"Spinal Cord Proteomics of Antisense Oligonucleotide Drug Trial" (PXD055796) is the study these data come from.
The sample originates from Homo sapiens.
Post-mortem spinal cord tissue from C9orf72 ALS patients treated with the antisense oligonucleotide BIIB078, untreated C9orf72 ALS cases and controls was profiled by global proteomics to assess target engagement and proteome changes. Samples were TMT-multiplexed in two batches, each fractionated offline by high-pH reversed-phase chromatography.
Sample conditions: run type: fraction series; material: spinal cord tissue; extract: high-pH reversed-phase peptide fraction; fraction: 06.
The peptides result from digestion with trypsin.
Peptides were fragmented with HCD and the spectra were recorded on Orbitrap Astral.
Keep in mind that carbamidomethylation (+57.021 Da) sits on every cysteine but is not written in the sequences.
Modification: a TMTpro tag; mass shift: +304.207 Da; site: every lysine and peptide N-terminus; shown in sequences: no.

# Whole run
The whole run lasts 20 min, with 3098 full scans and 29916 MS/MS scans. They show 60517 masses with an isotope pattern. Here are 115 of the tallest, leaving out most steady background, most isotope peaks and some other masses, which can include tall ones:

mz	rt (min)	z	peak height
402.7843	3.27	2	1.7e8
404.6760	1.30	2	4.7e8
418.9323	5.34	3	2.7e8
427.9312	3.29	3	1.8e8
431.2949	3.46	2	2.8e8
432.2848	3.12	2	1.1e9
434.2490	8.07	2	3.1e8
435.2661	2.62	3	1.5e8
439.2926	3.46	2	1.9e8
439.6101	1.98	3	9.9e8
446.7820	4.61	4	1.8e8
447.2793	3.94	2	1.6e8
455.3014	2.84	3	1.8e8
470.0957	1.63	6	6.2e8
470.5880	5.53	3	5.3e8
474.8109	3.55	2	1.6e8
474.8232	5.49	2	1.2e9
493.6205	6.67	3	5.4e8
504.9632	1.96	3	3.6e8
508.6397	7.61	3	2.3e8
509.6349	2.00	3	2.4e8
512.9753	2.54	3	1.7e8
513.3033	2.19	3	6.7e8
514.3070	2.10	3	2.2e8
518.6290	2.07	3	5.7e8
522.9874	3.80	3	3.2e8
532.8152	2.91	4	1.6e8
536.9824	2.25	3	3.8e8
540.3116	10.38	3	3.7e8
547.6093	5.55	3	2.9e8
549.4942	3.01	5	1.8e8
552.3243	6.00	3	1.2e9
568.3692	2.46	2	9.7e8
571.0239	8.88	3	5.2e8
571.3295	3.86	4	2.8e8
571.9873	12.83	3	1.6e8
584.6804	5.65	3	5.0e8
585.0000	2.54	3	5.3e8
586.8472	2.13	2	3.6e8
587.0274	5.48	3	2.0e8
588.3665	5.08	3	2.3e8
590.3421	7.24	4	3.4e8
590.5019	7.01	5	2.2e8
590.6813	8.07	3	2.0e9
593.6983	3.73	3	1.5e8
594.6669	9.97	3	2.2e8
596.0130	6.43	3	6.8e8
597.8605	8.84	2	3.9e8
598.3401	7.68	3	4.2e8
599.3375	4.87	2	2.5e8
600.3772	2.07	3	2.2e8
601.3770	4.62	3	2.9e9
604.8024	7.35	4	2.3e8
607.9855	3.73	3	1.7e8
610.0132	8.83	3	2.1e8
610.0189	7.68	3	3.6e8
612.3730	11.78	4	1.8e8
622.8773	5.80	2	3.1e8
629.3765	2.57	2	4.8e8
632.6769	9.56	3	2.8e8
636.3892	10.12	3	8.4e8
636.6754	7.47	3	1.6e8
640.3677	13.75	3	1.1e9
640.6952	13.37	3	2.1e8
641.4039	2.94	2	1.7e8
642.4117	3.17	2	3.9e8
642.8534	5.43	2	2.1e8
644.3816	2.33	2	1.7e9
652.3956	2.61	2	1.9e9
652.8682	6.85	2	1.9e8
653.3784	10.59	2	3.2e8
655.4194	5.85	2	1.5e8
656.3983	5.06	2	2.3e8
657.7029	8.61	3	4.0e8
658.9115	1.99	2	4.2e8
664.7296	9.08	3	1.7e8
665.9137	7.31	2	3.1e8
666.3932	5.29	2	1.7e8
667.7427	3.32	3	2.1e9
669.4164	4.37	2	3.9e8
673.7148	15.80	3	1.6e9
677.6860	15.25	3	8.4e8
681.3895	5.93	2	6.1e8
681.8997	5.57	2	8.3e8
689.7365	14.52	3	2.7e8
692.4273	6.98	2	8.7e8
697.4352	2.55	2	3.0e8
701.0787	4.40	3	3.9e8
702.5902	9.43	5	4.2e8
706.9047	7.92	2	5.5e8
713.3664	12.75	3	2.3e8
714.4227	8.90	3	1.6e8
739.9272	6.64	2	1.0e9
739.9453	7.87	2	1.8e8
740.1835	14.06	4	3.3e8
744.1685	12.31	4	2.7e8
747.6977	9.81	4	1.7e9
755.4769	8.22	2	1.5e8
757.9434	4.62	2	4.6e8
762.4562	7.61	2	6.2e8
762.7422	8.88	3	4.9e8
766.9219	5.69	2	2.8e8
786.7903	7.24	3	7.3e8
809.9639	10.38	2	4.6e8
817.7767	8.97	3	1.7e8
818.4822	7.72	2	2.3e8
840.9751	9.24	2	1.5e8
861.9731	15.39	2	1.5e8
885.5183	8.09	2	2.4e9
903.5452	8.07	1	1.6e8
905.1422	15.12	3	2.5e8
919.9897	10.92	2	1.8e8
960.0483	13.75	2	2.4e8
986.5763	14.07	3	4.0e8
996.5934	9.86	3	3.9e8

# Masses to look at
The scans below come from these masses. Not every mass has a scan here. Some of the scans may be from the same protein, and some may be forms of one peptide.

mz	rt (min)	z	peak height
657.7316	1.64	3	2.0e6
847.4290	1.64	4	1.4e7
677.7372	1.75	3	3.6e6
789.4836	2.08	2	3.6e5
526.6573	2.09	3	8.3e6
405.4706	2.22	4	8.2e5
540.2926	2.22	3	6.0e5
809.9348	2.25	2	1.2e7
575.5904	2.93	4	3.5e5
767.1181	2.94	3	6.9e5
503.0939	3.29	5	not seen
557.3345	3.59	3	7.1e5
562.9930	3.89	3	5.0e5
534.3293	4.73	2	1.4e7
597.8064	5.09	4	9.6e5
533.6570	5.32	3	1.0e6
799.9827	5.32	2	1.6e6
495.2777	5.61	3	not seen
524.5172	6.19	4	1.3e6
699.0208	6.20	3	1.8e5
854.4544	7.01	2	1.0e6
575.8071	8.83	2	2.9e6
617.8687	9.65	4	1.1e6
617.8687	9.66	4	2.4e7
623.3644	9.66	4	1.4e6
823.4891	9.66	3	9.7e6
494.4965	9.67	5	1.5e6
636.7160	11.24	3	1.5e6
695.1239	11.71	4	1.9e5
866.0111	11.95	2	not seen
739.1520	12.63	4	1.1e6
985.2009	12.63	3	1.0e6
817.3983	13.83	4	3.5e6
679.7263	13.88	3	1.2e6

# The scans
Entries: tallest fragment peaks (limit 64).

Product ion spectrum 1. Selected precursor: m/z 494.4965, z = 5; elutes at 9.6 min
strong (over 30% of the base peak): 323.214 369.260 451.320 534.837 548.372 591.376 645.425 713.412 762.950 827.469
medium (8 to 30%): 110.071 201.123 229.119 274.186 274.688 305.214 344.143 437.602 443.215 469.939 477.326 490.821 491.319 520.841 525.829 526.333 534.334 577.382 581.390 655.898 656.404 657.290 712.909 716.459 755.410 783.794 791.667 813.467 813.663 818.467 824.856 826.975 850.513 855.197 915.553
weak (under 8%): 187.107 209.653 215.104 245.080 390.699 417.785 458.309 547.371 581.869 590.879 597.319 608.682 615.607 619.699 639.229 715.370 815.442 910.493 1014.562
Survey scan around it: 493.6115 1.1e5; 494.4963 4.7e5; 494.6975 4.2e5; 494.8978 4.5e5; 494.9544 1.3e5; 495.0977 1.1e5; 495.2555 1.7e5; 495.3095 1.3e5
Sequences that fit:
#1 KPFSIEDVEVAPPK - confident, 99%
Annotation:
- 201.123: internal SI
- 229.119: internal VE
- 274.688: y2^2+
- 305.214: tag ion
- 323.214: y3^2+
- 344.143: internal EDV
- 369.260: b1^2+
- 417.785: b2^2+
- 443.215: internal DVEV
- 451.320: y1
- 491.319: b3^2+
- 525.829: b4-18^2+
- 526.333: b4-18^2+ isotope
- 534.837: b4^2+
- 548.372: y2
- 591.376: b5^2+
- 645.425: y3
- 655.898: b6^2+
- 656.404: b6^2+ isotope
- 713.412: b7^2+
- 716.459: y4
- 762.950: b8^2+
- 818.467: b9-18^2+
- 827.469: b9^2+

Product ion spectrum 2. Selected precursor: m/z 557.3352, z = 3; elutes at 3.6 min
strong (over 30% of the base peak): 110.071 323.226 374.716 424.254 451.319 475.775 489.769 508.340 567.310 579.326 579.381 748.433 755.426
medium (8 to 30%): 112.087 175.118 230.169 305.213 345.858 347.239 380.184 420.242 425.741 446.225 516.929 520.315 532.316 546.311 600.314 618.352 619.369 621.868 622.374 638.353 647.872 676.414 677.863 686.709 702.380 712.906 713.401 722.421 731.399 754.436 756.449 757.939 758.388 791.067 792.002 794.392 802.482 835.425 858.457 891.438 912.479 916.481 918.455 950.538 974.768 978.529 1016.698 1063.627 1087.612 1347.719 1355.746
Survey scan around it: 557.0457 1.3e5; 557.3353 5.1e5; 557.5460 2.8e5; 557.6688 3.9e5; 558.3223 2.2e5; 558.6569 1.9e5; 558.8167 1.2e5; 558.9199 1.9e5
Sequences that fit:
#1 RATDVMIAGK - confident, 99%
Annotation:
- 112.087: immonium R-17
- 305.213: tag ion
- 374.716: b4^2+
- 424.254: b5^2+
- 451.319: y1
- 489.769: b6^2+
- 508.340: y2
- 546.311: b7^2+
- 579.381: y3
- 731.399: b4-17
- 748.433: b4
- 950.538: a6
- 978.529: b6

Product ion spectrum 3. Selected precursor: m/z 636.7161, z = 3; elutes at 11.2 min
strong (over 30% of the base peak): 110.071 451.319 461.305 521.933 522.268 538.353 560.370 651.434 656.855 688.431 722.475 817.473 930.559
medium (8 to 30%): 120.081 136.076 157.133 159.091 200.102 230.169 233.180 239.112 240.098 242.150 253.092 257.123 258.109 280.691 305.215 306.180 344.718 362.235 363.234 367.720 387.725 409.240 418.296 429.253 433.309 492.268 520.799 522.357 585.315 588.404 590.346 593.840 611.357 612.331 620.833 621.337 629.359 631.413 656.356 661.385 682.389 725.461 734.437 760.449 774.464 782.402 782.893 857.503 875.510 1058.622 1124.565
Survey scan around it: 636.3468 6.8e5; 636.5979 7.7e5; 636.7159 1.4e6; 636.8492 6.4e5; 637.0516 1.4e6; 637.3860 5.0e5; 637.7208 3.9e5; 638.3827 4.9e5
Sequences that fit:
#1 GVVQELQQAISK - confident, 99%
Annotation:
- 305.215: tag ion
- 362.235: b1
- 433.309: a2
- 451.319: y1
- 461.305: b2
- 538.353: y2
- 560.370: b3
- 651.434: y3
- 688.431: b4
- 722.475: y4
- 817.473: b5
- 930.559: b6
- 1058.622: b7

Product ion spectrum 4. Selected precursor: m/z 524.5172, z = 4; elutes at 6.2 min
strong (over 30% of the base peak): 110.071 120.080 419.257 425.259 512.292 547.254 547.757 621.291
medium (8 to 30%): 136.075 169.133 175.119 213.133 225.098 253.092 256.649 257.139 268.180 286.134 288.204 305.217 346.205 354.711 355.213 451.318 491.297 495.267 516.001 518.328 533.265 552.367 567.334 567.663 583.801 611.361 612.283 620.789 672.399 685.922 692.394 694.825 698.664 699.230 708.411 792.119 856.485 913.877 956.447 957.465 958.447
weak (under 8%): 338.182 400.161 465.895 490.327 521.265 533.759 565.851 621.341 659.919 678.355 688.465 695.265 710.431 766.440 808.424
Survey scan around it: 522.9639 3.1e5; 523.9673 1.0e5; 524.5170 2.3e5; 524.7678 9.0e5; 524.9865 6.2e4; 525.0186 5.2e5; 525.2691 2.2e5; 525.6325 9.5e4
Sequences that fit:
#1 NVCYDHFFPVSHIR - confident, 99%
Annotation:
- 110.071: immonium H
- 120.080: immonium F
- 136.075: immonium Y
- 175.119: y1
- 213.133: y3^2+
- 225.098: internal SH
- 253.092: internal DH
- 256.649: y4^2+
- 288.204: y2
- 338.182: internal SHI
- 354.711: y6^2+
- 400.161: internal DHF
- 419.257: b1
- 425.259: y3
- 490.327: a2
- 495.267: y4-17
- 512.292: y4
- 518.328: b2
- 547.254: b6^2+
- 611.361: y5
- 612.283: b7-17^2+
- 620.789: b7^2+
- 678.355: b3
- 708.411: y6
- 956.447: b5

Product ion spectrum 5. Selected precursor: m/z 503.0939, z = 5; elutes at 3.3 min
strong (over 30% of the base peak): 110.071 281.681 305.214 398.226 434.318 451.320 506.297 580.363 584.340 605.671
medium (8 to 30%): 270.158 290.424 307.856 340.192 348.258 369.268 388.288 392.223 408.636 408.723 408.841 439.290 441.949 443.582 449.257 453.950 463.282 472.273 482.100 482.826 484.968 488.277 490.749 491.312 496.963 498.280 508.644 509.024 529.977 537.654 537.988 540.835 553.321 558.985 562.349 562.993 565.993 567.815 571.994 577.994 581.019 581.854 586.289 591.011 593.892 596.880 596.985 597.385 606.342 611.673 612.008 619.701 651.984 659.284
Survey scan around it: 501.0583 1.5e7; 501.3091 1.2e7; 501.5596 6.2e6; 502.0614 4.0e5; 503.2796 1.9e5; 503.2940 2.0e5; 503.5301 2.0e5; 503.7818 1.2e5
Sequences that fit:
#1 KPM[+15.9949]VLGHEASGTVEK - confident, 99%
Annotation:
- 110.071: immonium H
- 281.681: y2-18^2+
- 305.214: tag ion
- 369.268: b1^2+
- 451.320: y1
- 463.282: b7^3+
- 491.312: b3^2+
- 498.280: y7^2+
- 506.297: b8^3+
- 529.977: b9^3+
- 540.835: b4^2+
- 558.985: b10^3+
- 562.349: y2-18
- 577.994: b11^3+
- 580.363: y2
- 597.385: b5^2+
- 611.673: b12^3+
- 612.008: b12^3+ isotope

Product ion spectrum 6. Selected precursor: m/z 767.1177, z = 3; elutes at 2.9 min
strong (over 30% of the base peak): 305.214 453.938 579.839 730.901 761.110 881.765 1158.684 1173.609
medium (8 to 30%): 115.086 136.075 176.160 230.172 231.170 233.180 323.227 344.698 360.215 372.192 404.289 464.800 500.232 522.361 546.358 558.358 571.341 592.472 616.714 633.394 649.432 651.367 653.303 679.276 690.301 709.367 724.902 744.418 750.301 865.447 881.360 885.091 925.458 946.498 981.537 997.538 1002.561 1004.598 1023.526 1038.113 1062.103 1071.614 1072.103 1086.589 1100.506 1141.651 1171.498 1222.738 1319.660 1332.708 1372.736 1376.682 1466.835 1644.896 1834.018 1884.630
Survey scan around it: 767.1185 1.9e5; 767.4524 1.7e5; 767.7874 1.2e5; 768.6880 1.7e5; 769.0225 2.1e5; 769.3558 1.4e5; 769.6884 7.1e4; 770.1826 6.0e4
Sequences that fit:
#1 SETSKPGPSGLQAK - probable, 90%
Annotation:
- 305.214: tag ion
- 522.361: y2
- 571.341: b5^2+
- 579.839: y9^2+
- 633.394: y3-17
- 709.367: b4
- 761.110: p-18^3+
- 1004.598: y7
- 1141.651: b5
- 1158.684: y9

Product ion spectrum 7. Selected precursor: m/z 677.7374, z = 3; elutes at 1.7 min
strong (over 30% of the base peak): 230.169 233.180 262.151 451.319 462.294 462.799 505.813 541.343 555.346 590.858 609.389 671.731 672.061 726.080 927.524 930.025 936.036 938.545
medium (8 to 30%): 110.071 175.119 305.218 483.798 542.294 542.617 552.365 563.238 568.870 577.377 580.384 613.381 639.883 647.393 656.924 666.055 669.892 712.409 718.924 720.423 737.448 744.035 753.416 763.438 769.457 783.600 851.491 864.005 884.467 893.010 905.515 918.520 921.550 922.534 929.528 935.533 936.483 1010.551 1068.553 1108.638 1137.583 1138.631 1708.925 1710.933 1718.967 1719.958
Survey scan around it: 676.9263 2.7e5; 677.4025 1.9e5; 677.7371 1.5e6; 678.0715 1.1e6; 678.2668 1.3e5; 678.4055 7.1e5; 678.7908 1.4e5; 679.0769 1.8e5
Sequences that fit:
#1 KADSVANQGTK - confident, 99%
Annotation:
- 451.319: y1
- 462.294: b3^2+
- 462.799: b3^2+ isotope
- 505.813: b4^2+
- 552.365: y2
- 555.346: b5^2+
- 590.858: b6^2+
- 609.389: y3
- 671.731: p-18^3+
- 672.061: p-17^3+
- 720.423: y4-17
- 737.448: y4
- 851.491: y5
- 905.515: y6-17
- 922.534: y6
- 1108.638: y8

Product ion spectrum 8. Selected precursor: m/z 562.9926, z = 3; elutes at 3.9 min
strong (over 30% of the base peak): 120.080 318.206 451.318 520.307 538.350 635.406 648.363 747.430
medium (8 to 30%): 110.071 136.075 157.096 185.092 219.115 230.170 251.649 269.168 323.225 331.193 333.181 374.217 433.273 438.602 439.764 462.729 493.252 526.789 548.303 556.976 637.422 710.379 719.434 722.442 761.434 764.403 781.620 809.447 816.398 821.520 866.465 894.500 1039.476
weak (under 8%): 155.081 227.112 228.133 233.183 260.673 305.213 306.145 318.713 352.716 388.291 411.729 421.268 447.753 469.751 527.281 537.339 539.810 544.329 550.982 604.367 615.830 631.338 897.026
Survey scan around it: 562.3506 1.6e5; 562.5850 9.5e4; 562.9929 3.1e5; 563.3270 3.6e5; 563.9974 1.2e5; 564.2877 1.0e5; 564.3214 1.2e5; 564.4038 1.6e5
Sequences that fit:
#1 SQQVFASPSK - probable, 95%
Annotation:
- 120.080: immonium F
- 157.096: internal SP-28
- 185.092: internal SP
- 219.115: internal FA
- 228.133: internal QV
- 260.673: y2-18^2+
- 305.213: tag ion
- 306.145: internal FAS
- 318.206: y3^2+
- 352.716: y4-18^2+
- 451.318: y1
- 520.307: b2
- 538.350: y2
- 631.338: b3-17
- 635.406: y3
- 648.363: b3
- 719.434: a4
- 722.442: y4
- 747.430: b4
- 894.500: b5

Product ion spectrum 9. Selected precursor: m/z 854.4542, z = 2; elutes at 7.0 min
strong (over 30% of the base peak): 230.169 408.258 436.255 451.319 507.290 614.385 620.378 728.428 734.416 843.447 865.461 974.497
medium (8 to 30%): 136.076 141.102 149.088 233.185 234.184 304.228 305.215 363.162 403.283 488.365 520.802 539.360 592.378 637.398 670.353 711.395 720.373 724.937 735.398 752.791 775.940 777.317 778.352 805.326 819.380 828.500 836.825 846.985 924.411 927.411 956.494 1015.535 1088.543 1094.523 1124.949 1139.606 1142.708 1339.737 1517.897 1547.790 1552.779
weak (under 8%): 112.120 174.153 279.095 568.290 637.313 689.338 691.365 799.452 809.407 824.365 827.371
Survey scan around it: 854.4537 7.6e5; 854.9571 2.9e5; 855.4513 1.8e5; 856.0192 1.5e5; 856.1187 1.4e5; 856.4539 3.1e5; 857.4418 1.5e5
Sequences that fit:
#1 MALNMN[+0.9840]NYK - probable, 95%
#2 MALNMNN[+0.9840]YK - unlikely, 5%
The peaks do not settle the modification site.
Annotation under the best match:
- 136.076: immonium Y
- 305.215: tag ion
- 408.258: a1
- 436.255: b1
- 451.319: y1
- 507.290: b2
- 592.378: a3
- 614.385: y2
- 620.378: b3
- 711.395: y3-17
- 728.428: y3
- 734.416: b4
- 843.447: y4
- 865.461: b5
- 974.497: y5
- 1088.543: y6
- 1094.523: b7

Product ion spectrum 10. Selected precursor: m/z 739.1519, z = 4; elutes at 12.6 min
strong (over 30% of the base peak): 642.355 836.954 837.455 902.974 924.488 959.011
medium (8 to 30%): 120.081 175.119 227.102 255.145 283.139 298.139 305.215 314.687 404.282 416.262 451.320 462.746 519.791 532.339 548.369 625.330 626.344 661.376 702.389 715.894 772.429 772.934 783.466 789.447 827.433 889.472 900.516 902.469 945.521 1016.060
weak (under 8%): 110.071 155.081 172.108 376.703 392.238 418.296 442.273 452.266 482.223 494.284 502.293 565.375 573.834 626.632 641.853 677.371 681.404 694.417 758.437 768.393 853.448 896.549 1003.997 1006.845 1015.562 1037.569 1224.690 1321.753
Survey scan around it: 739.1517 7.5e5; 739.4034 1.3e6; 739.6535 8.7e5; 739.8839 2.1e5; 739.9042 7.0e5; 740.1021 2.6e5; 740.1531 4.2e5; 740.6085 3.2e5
Sequences that fit:
#1 VQQELSRPGMLEMLLPGQPEAVAR - confident, 99%
Annotation:
- 155.081: internal PG
- 175.119: y1
- 227.102: internal PE
- 283.139: internal PGQ
- 298.139: internal PEA
- 305.215: tag ion
- 376.703: y7-18^2+
- 404.282: b1
- 416.262: y4
- 462.746: y9^2+
- 532.339: b2
- 625.330: y6-17
- 641.853: b9-17^2+
- 642.355: y6
- 715.894: b10^2+
- 772.429: b11^2+
- 772.934: b11^2+ isotope
- 789.447: b4
- 827.433: y8
- 836.954: b12^2+
- 837.455: b12^2+ isotope
- 902.469: b13^2+
- 924.488: y9
- 959.011: b14^2+
- 1015.562: b15^2+
- 1016.060: b15^2+ isotope
- 1037.569: y10
- 1224.690: b8-18

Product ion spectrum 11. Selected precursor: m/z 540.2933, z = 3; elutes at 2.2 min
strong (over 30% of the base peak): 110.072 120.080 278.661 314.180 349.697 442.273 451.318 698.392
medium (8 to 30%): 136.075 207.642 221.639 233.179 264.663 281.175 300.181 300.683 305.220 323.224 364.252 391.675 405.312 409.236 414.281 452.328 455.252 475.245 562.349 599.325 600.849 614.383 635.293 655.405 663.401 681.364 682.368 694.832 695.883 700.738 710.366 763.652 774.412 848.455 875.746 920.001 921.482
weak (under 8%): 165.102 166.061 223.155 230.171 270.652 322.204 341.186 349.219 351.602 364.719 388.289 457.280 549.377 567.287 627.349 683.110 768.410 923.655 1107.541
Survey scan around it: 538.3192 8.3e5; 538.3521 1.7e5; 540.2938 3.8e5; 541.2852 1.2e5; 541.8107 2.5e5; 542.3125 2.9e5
Sequences that fit:
#1 HNAAFCYK - confident, 99%
Annotation:
- 110.072: immonium H
- 120.080: immonium F
- 136.075: immonium Y
- 221.639: b1^2+
- 278.661: b2^2+
- 314.180: b3^2+
- 341.186: b4-17^2+
- 349.697: b4^2+
- 414.281: a1
- 442.273: b1
- 451.318: y1
- 614.383: y2
- 627.349: b3
- 681.364: b4-17
- 698.392: b4
- 774.412: y3
- 921.482: y4

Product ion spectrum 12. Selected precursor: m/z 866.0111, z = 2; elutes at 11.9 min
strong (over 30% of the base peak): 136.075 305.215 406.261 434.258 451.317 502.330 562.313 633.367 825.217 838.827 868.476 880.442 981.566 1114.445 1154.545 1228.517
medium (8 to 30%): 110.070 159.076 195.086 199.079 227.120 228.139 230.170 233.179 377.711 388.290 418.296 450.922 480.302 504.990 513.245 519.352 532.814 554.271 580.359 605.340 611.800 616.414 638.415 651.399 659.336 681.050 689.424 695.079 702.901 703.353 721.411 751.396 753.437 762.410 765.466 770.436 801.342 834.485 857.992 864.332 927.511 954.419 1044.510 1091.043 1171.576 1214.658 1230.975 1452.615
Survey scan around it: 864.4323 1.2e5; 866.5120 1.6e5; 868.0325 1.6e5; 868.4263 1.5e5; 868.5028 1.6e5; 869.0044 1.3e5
Sequences that fit:
#1 SLFTDLVAEK - probable, 85%
#2 something else - unlikely, 15%
Annotation:
- 305.215: tag ion
- 451.317: y1
- 580.359: y2
- 605.340: y8-17^2+
- 651.399: y3
- 753.437: b4
- 868.476: b5
- 981.566: b6

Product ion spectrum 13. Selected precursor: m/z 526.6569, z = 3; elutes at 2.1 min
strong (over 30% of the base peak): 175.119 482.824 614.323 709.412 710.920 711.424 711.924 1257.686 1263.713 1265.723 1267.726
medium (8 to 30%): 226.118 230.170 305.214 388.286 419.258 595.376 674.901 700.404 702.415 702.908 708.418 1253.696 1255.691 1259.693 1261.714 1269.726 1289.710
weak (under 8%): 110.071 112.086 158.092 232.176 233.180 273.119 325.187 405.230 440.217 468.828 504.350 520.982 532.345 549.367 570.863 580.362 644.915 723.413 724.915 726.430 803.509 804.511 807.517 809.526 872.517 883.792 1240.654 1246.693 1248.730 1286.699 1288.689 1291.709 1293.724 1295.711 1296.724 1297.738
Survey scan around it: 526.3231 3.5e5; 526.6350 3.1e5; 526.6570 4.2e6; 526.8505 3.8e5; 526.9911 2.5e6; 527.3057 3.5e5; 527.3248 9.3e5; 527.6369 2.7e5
Sequences that fit:
#1 NIKPQVDR - confident, 99%
Annotation:
- 112.086: immonium R-17
- 158.092: y1-17
- 175.119: y1
- 273.119: y2-17
- 305.214: tag ion
- 325.187: internal PQV
- 419.258: b1
- 440.217: internal PQVD
- 482.824: b3^2+
- 504.350: a2
- 520.982: p-17^3+
- 532.345: b2
- 580.362: y7^2+
- 595.376: b5^2+
- 614.323: y5
- 644.915: b6^2+

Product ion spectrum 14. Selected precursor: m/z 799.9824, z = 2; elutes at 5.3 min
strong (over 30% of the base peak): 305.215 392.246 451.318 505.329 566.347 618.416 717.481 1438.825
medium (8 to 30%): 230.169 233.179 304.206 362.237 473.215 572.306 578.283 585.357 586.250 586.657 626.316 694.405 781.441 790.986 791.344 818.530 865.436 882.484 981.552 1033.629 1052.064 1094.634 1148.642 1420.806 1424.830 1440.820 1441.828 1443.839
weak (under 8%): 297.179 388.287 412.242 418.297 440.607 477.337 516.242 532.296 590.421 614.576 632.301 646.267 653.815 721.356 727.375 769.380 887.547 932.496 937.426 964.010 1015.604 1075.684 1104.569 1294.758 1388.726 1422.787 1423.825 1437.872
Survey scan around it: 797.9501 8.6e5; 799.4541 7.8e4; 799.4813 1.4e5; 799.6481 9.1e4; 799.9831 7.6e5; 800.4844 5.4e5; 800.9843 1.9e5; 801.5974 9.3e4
Sequences that fit:
#1 SILVTSQDK - confident, 99%
Annotation:
- 305.215: tag ion
- 392.246: b1
- 451.318: y1
- 477.337: a2
- 505.329: b2
- 566.347: y2
- 590.421: a3
- 618.416: b3
- 694.405: y3
- 717.481: b4
- 781.441: y4
- 790.986: p-18^2+
- 818.530: b5
- 882.484: y5
- 887.547: b6-18
- 981.552: y6
- 1015.604: b7-18
- 1033.629: b7
- 1094.634: y7
- 1148.642: b8

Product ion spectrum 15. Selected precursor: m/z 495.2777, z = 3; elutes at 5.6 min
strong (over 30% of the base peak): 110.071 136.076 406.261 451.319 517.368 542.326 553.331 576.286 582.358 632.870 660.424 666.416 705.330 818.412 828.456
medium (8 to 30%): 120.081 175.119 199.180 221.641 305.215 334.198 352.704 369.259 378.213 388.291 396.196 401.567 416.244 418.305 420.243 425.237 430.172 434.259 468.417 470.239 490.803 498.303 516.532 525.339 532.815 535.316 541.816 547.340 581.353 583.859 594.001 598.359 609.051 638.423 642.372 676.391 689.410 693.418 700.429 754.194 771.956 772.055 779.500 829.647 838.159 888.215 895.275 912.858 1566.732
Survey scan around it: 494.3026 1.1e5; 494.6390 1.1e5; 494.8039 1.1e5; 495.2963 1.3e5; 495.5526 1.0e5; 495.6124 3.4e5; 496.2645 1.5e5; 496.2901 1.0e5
Sequences that fit:
#1 TFLLEYHTR - confident, 99%
Annotation:
- 110.071: immonium H
- 120.081: immonium F
- 136.076: immonium Y
- 175.119: y1
- 305.215: tag ion
- 396.196: y3-17
- 406.261: b1
- 430.172: internal EYH
- 525.339: a2
- 535.316: b2-18
- 553.331: b2
- 576.286: y4
- 638.423: a3
- 666.416: b3
- 705.330: y5
- 779.500: b4
- 818.412: y6

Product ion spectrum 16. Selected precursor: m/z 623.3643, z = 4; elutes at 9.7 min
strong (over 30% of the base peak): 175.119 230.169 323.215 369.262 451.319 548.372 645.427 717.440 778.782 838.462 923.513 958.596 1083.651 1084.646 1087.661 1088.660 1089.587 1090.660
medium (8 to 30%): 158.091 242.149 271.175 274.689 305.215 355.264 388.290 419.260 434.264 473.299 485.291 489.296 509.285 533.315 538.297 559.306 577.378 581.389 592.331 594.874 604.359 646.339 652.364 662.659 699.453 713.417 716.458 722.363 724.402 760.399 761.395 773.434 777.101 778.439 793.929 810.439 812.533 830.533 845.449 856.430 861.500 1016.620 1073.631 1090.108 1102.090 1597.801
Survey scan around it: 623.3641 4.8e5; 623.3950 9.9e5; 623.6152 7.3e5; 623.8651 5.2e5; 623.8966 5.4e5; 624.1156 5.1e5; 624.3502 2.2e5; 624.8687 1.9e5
Compared with scan 1, this peptide measures about 21.98 Da heavier. Shared peaks include that scan's b1^2+, b7^2+, y1, y2, y2^2+, y3, y3^2+ and y4. Shifted by that mass, divided by the ion's charge: scan 1's b9^2+ to 838.462.
Sequences that fit:
#1 KPFSIEDVEVAPPK + a sodium ion in place of a proton (+21.982 Da) (site open) - probable, 90%
Annotation:
- 274.689: y2^2+
- 305.215: tag ion
- 323.215: y3^2+
- 369.262: b1^2+
- 451.319: y1
- 533.315: y7^2+
- 548.372: y2
- 645.427: y3
- 646.339: y9-18^2+
- 713.417: b7^2+
- 716.458: y4
- 838.462: b9^2+
- 923.513: b11^2+

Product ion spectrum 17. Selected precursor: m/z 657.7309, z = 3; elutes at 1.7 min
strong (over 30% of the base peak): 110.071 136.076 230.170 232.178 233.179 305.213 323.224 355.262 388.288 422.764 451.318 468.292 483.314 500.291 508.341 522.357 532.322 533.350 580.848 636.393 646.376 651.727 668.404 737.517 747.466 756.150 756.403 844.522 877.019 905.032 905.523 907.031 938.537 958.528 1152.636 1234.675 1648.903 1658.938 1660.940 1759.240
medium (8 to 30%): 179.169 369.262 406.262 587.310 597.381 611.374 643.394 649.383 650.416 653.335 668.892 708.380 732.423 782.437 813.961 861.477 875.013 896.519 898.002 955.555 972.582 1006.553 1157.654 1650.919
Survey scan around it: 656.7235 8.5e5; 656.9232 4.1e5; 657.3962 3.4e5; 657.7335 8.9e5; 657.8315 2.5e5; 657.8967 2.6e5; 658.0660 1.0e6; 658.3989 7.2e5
Sequences that fit:
#1 KVEGAQNQGK - confident, 99%
Annotation:
- 305.213: tag ion
- 369.262: b1^2+
- 451.318: y1
- 483.314: b3^2+
- 508.341: y2
- 611.374: b6^2+
- 636.393: y3
- 651.727: p-18^3+
- 668.404: b7^2+
- 732.423: b8^2+
- 737.517: b1
- 861.477: y5-17
- 1006.553: y7
- 1234.675: y9

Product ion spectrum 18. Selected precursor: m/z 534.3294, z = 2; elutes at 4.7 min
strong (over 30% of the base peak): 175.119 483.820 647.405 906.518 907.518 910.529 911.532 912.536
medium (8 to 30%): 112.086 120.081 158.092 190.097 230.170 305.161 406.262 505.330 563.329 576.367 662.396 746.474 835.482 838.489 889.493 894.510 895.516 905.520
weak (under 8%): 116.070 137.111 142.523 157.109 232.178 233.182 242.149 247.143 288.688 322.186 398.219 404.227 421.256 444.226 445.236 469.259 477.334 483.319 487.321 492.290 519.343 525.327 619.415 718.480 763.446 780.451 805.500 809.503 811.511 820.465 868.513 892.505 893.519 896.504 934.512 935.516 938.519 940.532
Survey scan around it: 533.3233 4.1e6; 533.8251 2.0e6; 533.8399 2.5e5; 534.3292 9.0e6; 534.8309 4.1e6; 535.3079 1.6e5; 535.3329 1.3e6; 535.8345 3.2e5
Sequences that fit:
#1 ISAAVFR - possible, 60%
#2 ISAVAFR - unlikely, 15%
#3 something else - unlikely, 25%
These differ by one swap of neighbours.
Annotation under the best match:
- 112.086: immonium R-17
- 120.081: immonium F
- 157.109: y1-18
- 158.092: y1-17
- 175.119: y1
- 242.149: internal AAV
- 305.161: y2-17
- 322.186: y2
- 404.227: y3-17
- 421.256: y3
- 477.334: a2
- 487.321: b2-18
- 492.290: y4
- 505.330: b2
- 525.327: p-18^2+
- 563.329: y5
- 576.367: b3
- 647.405: b4
- 718.480: a5
- 746.474: b5

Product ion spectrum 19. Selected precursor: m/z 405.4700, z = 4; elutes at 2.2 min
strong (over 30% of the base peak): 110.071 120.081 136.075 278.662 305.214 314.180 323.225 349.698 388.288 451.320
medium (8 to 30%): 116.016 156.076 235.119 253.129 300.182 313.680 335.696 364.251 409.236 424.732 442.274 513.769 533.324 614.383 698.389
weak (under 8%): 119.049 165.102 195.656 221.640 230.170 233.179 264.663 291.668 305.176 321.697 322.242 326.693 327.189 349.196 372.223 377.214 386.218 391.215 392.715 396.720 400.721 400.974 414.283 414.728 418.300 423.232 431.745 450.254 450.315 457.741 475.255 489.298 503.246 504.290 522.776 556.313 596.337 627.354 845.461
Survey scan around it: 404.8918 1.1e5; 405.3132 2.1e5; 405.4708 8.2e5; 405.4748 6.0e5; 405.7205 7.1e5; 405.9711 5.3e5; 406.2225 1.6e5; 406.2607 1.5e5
The same neutral mass as scan 11, at another charge and at about the same time. The peaks in common include scan 11's b1^2+, b2^2+, b3, b3^2+, b4, b4^2+, y1 and y2.
Sequences that fit:
#1 HNAAFCYK - confident, 99%
Annotation:
- 110.071: immonium H
- 120.081: immonium F
- 136.075: immonium Y
- 221.640: b1^2+
- 278.662: b2^2+
- 305.176: b3-18^2+
- 305.214: tag ion
- 314.180: b3^2+
- 349.698: b4^2+
- 423.232: b5^2+
- 442.274: b1
- 451.320: y1
- 503.246: b6^2+
- 556.313: b2
- 614.383: y2
- 627.354: b3
- 698.389: b4
- 845.461: b5

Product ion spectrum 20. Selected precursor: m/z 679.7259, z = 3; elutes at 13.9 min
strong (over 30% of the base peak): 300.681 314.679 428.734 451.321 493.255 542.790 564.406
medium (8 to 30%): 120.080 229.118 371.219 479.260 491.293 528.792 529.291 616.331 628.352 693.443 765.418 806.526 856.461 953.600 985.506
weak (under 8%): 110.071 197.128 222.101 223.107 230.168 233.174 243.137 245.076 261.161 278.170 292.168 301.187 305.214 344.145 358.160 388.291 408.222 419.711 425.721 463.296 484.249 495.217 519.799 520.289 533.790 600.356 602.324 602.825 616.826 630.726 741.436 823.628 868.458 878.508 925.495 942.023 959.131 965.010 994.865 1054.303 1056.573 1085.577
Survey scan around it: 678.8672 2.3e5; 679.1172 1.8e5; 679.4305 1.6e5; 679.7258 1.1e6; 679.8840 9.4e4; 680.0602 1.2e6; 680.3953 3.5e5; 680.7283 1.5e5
Sequences that fit:
#1 WHLDEVFLELK - confident, 99%
Annotation:
- 110.071: immonium H
- 120.080: immonium F
- 229.118: internal LD
- 245.076: internal DE
- 261.161: internal FL
- 305.214: tag ion
- 314.679: b2^2+
- 344.145: internal DEV
- 358.160: internal LDE
- 371.219: b3^2+
- 428.734: b4^2+
- 451.321: y1
- 463.296: a1
- 484.249: b5-18^2+
- 491.293: b1
- 493.255: b5^2+
- 495.217: internal HLDE
- 533.790: b6-18^2+
- 542.790: b6^2+
- 564.406: y2
- 600.356: a2
- 628.352: b2
- 693.443: y3
- 741.436: b3
- 806.526: y4
- 856.461: b4
- 953.600: y5
- 985.506: b5

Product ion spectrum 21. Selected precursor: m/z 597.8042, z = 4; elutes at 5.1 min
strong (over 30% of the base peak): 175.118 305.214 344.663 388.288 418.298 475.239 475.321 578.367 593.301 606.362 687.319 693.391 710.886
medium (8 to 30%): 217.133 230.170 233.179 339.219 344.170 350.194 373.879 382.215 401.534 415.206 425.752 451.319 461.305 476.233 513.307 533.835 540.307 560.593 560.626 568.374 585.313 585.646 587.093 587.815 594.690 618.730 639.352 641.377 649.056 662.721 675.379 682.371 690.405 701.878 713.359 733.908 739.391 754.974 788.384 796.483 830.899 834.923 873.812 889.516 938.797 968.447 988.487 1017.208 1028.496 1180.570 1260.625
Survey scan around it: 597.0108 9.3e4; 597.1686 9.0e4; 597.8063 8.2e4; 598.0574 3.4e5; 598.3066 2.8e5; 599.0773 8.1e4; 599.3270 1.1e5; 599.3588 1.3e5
Sequences that fit:
#1 LGMSCDGPFKPDHYR - confident, 99%
Annotation:
- 175.118: y1
- 305.214: tag ion
- 373.879: y6^3+
- 418.298: b1
- 475.239: y3
- 475.321: b2
- 578.367: a3
- 593.301: p-18^4+
- 606.362: b3
- 675.379: b4-18
- 682.371: y8^2+
- 687.319: y5
- 693.391: b4
- 701.878: y9-18^2+
- 710.886: y9^2+
- 968.447: b6

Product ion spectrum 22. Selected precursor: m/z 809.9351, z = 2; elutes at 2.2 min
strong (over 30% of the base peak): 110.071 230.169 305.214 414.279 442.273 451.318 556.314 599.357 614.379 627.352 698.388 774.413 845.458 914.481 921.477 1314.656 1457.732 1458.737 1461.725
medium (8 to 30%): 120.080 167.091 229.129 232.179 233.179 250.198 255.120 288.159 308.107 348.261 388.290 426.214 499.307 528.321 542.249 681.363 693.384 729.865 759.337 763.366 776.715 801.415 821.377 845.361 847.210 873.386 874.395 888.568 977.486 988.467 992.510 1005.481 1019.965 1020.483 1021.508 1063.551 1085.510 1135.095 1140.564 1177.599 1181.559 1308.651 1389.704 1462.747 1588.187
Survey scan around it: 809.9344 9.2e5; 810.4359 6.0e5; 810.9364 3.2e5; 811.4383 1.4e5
The same neutral mass as scan 11, in a different charge state and at about the same time. The peaks in common include that scan's b1, b3, b4, y1, y2, y3 and y4.
Sequences that fit:
#1 HNAAFCYK - confident, 99%
Annotation:
- 110.071: immonium H
- 120.080: immonium F
- 305.214: tag ion
- 308.107: internal FC
- 414.279: a1
- 442.273: b1
- 451.318: y1
- 528.321: a2
- 556.314: b2
- 599.357: a3
- 614.379: y2
- 627.352: b3
- 681.363: b4-17
- 698.388: b4
- 774.413: y3
- 801.415: p-17^2+
- 845.458: b5
- 921.477: y4
- 977.486: a6
- 988.467: b6-17
- 992.510: y5
- 1005.481: b6
- 1063.551: y6
- 1177.599: y7

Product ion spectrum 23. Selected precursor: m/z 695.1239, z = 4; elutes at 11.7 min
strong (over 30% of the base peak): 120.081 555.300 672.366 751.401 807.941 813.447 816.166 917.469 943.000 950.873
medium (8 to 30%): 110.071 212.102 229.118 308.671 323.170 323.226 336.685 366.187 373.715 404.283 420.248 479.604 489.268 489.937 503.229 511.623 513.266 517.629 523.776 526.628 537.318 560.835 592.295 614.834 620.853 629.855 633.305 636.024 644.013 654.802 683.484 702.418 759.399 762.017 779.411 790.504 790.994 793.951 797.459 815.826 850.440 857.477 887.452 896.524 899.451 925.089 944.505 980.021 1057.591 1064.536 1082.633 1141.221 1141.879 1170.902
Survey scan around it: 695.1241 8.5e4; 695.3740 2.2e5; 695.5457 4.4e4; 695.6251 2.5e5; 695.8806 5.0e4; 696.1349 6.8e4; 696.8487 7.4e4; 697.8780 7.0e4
Sequences that fit:
#1 VTSVVFHPSQDLVFSASPDATIR - probable, 90%
Annotation:
- 110.071: immonium H
- 120.081: immonium F
- 336.685: y6^2+
- 404.283: b1
- 620.853: b9-18^2+
- 629.855: b9^2+
- 672.366: y6
- 751.401: b11^2+
- 759.399: y7
- 790.504: b5
- 807.941: b12^2+
- 857.477: b13^2+
- 899.451: y9-18
- 917.469: y9
- 1064.536: y10

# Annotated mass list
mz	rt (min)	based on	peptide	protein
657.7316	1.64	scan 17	KVEGAQNQGK	RRBP1
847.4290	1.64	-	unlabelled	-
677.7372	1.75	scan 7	KADSVANQGTK	RRBP1
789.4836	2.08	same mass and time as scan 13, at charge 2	NIKPQVDR	AHCY
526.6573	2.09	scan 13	NIKPQVDR	AHCY
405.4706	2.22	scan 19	HNAAFCYK	SORD
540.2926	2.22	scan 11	HNAAFCYK	SORD
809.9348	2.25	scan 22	HNAAFCYK	SORD
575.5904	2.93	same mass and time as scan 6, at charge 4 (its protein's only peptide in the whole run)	SETSKPGPSGLQAK	TRIP12 (rests on one peptide)
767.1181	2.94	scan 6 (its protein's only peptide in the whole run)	SETSKPGPSGLQAK	TRIP12 (rests on one peptide)
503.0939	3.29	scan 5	KPM[+15.9949]VLGHEASGTVEK	SORD
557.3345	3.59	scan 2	RATDVMIAGK	AHCY
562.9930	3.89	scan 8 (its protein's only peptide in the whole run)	SQQVFASPSK	KIAA0930 (rests on one peptide)
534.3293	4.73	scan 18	ISAAVFR (uncertain)	-
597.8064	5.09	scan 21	LGMSCDGPFKPDHYR	AHCY
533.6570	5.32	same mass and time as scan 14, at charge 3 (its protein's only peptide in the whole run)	SILVTSQDK	RALGDS (or a close relative) (rests on one peptide)
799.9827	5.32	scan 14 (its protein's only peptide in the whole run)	SILVTSQDK	RALGDS (or a close relative) (rests on one peptide)
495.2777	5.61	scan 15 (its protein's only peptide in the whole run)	TFLLEYHTR	SNX32 (rests on one peptide)
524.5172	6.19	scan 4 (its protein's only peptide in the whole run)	NVCYDHFFPVSHIR	GJB6 (rests on one peptide)
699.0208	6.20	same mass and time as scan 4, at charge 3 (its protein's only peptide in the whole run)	NVCYDHFFPVSHIR	GJB6 (rests on one peptide)
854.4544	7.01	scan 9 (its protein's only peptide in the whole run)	MALNMN[+0.9840]NYK (site uncertain)	NEBL (rests on one peptide)
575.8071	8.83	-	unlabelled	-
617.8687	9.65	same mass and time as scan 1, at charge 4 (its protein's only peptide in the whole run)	KPFSIEDVEVAPPK	ADH1B (rests on one peptide)
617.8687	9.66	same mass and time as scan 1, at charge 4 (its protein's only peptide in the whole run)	KPFSIEDVEVAPPK	ADH1B (rests on one peptide)
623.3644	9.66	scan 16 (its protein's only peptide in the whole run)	KPFSIEDVEVAPPK with a sodium ion in place of a proton (+21.982 Da) (unlocalised)	ADH1B (rests on one peptide)
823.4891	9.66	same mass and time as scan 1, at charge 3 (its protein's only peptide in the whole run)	KPFSIEDVEVAPPK	ADH1B (rests on one peptide)
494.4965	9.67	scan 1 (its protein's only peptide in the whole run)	KPFSIEDVEVAPPK	ADH1B (rests on one peptide)
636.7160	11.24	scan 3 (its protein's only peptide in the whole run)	GVVQELQQAISK	EEF1D (rests on one peptide)
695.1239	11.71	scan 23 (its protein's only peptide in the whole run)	VTSVVFHPSQDLVFSASPDATIR	PRPF19 (rests on one peptide)
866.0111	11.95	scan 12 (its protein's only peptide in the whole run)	SLFTDLVAEK	PZP (rests on one peptide)
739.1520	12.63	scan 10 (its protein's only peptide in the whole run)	VQQELSRPGMLEMLLPGQPEAVAR	GSS (rests on one peptide)
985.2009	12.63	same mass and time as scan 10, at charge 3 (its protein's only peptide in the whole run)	VQQELSRPGMLEMLLPGQPEAVAR	GSS (rests on one peptide)
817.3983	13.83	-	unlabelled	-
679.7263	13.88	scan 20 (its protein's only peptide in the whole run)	WHLDEVFLELK	COA1 (rests on one peptide)

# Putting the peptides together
- Scans 2, 13 and 21: 3 peptides of Adenosylhomocysteinase (AHCY, P23526). These scans cover residues 205-214, 320-327 and 417-431 of its 432 residues.
- Scans 5, 11, 19 and 22: 2 peptides of Sorbitol dehydrogenase (SORD, Q00796). These scans cover residues 64-78 and 135-142 of its 357 residues.
- Scans 7 and 17: 2 peptides of Ribosome-binding protein 1 (RRBP1, Q9P2E9). These scans cover residues 301-310 and 549-559 of its 1410 residues.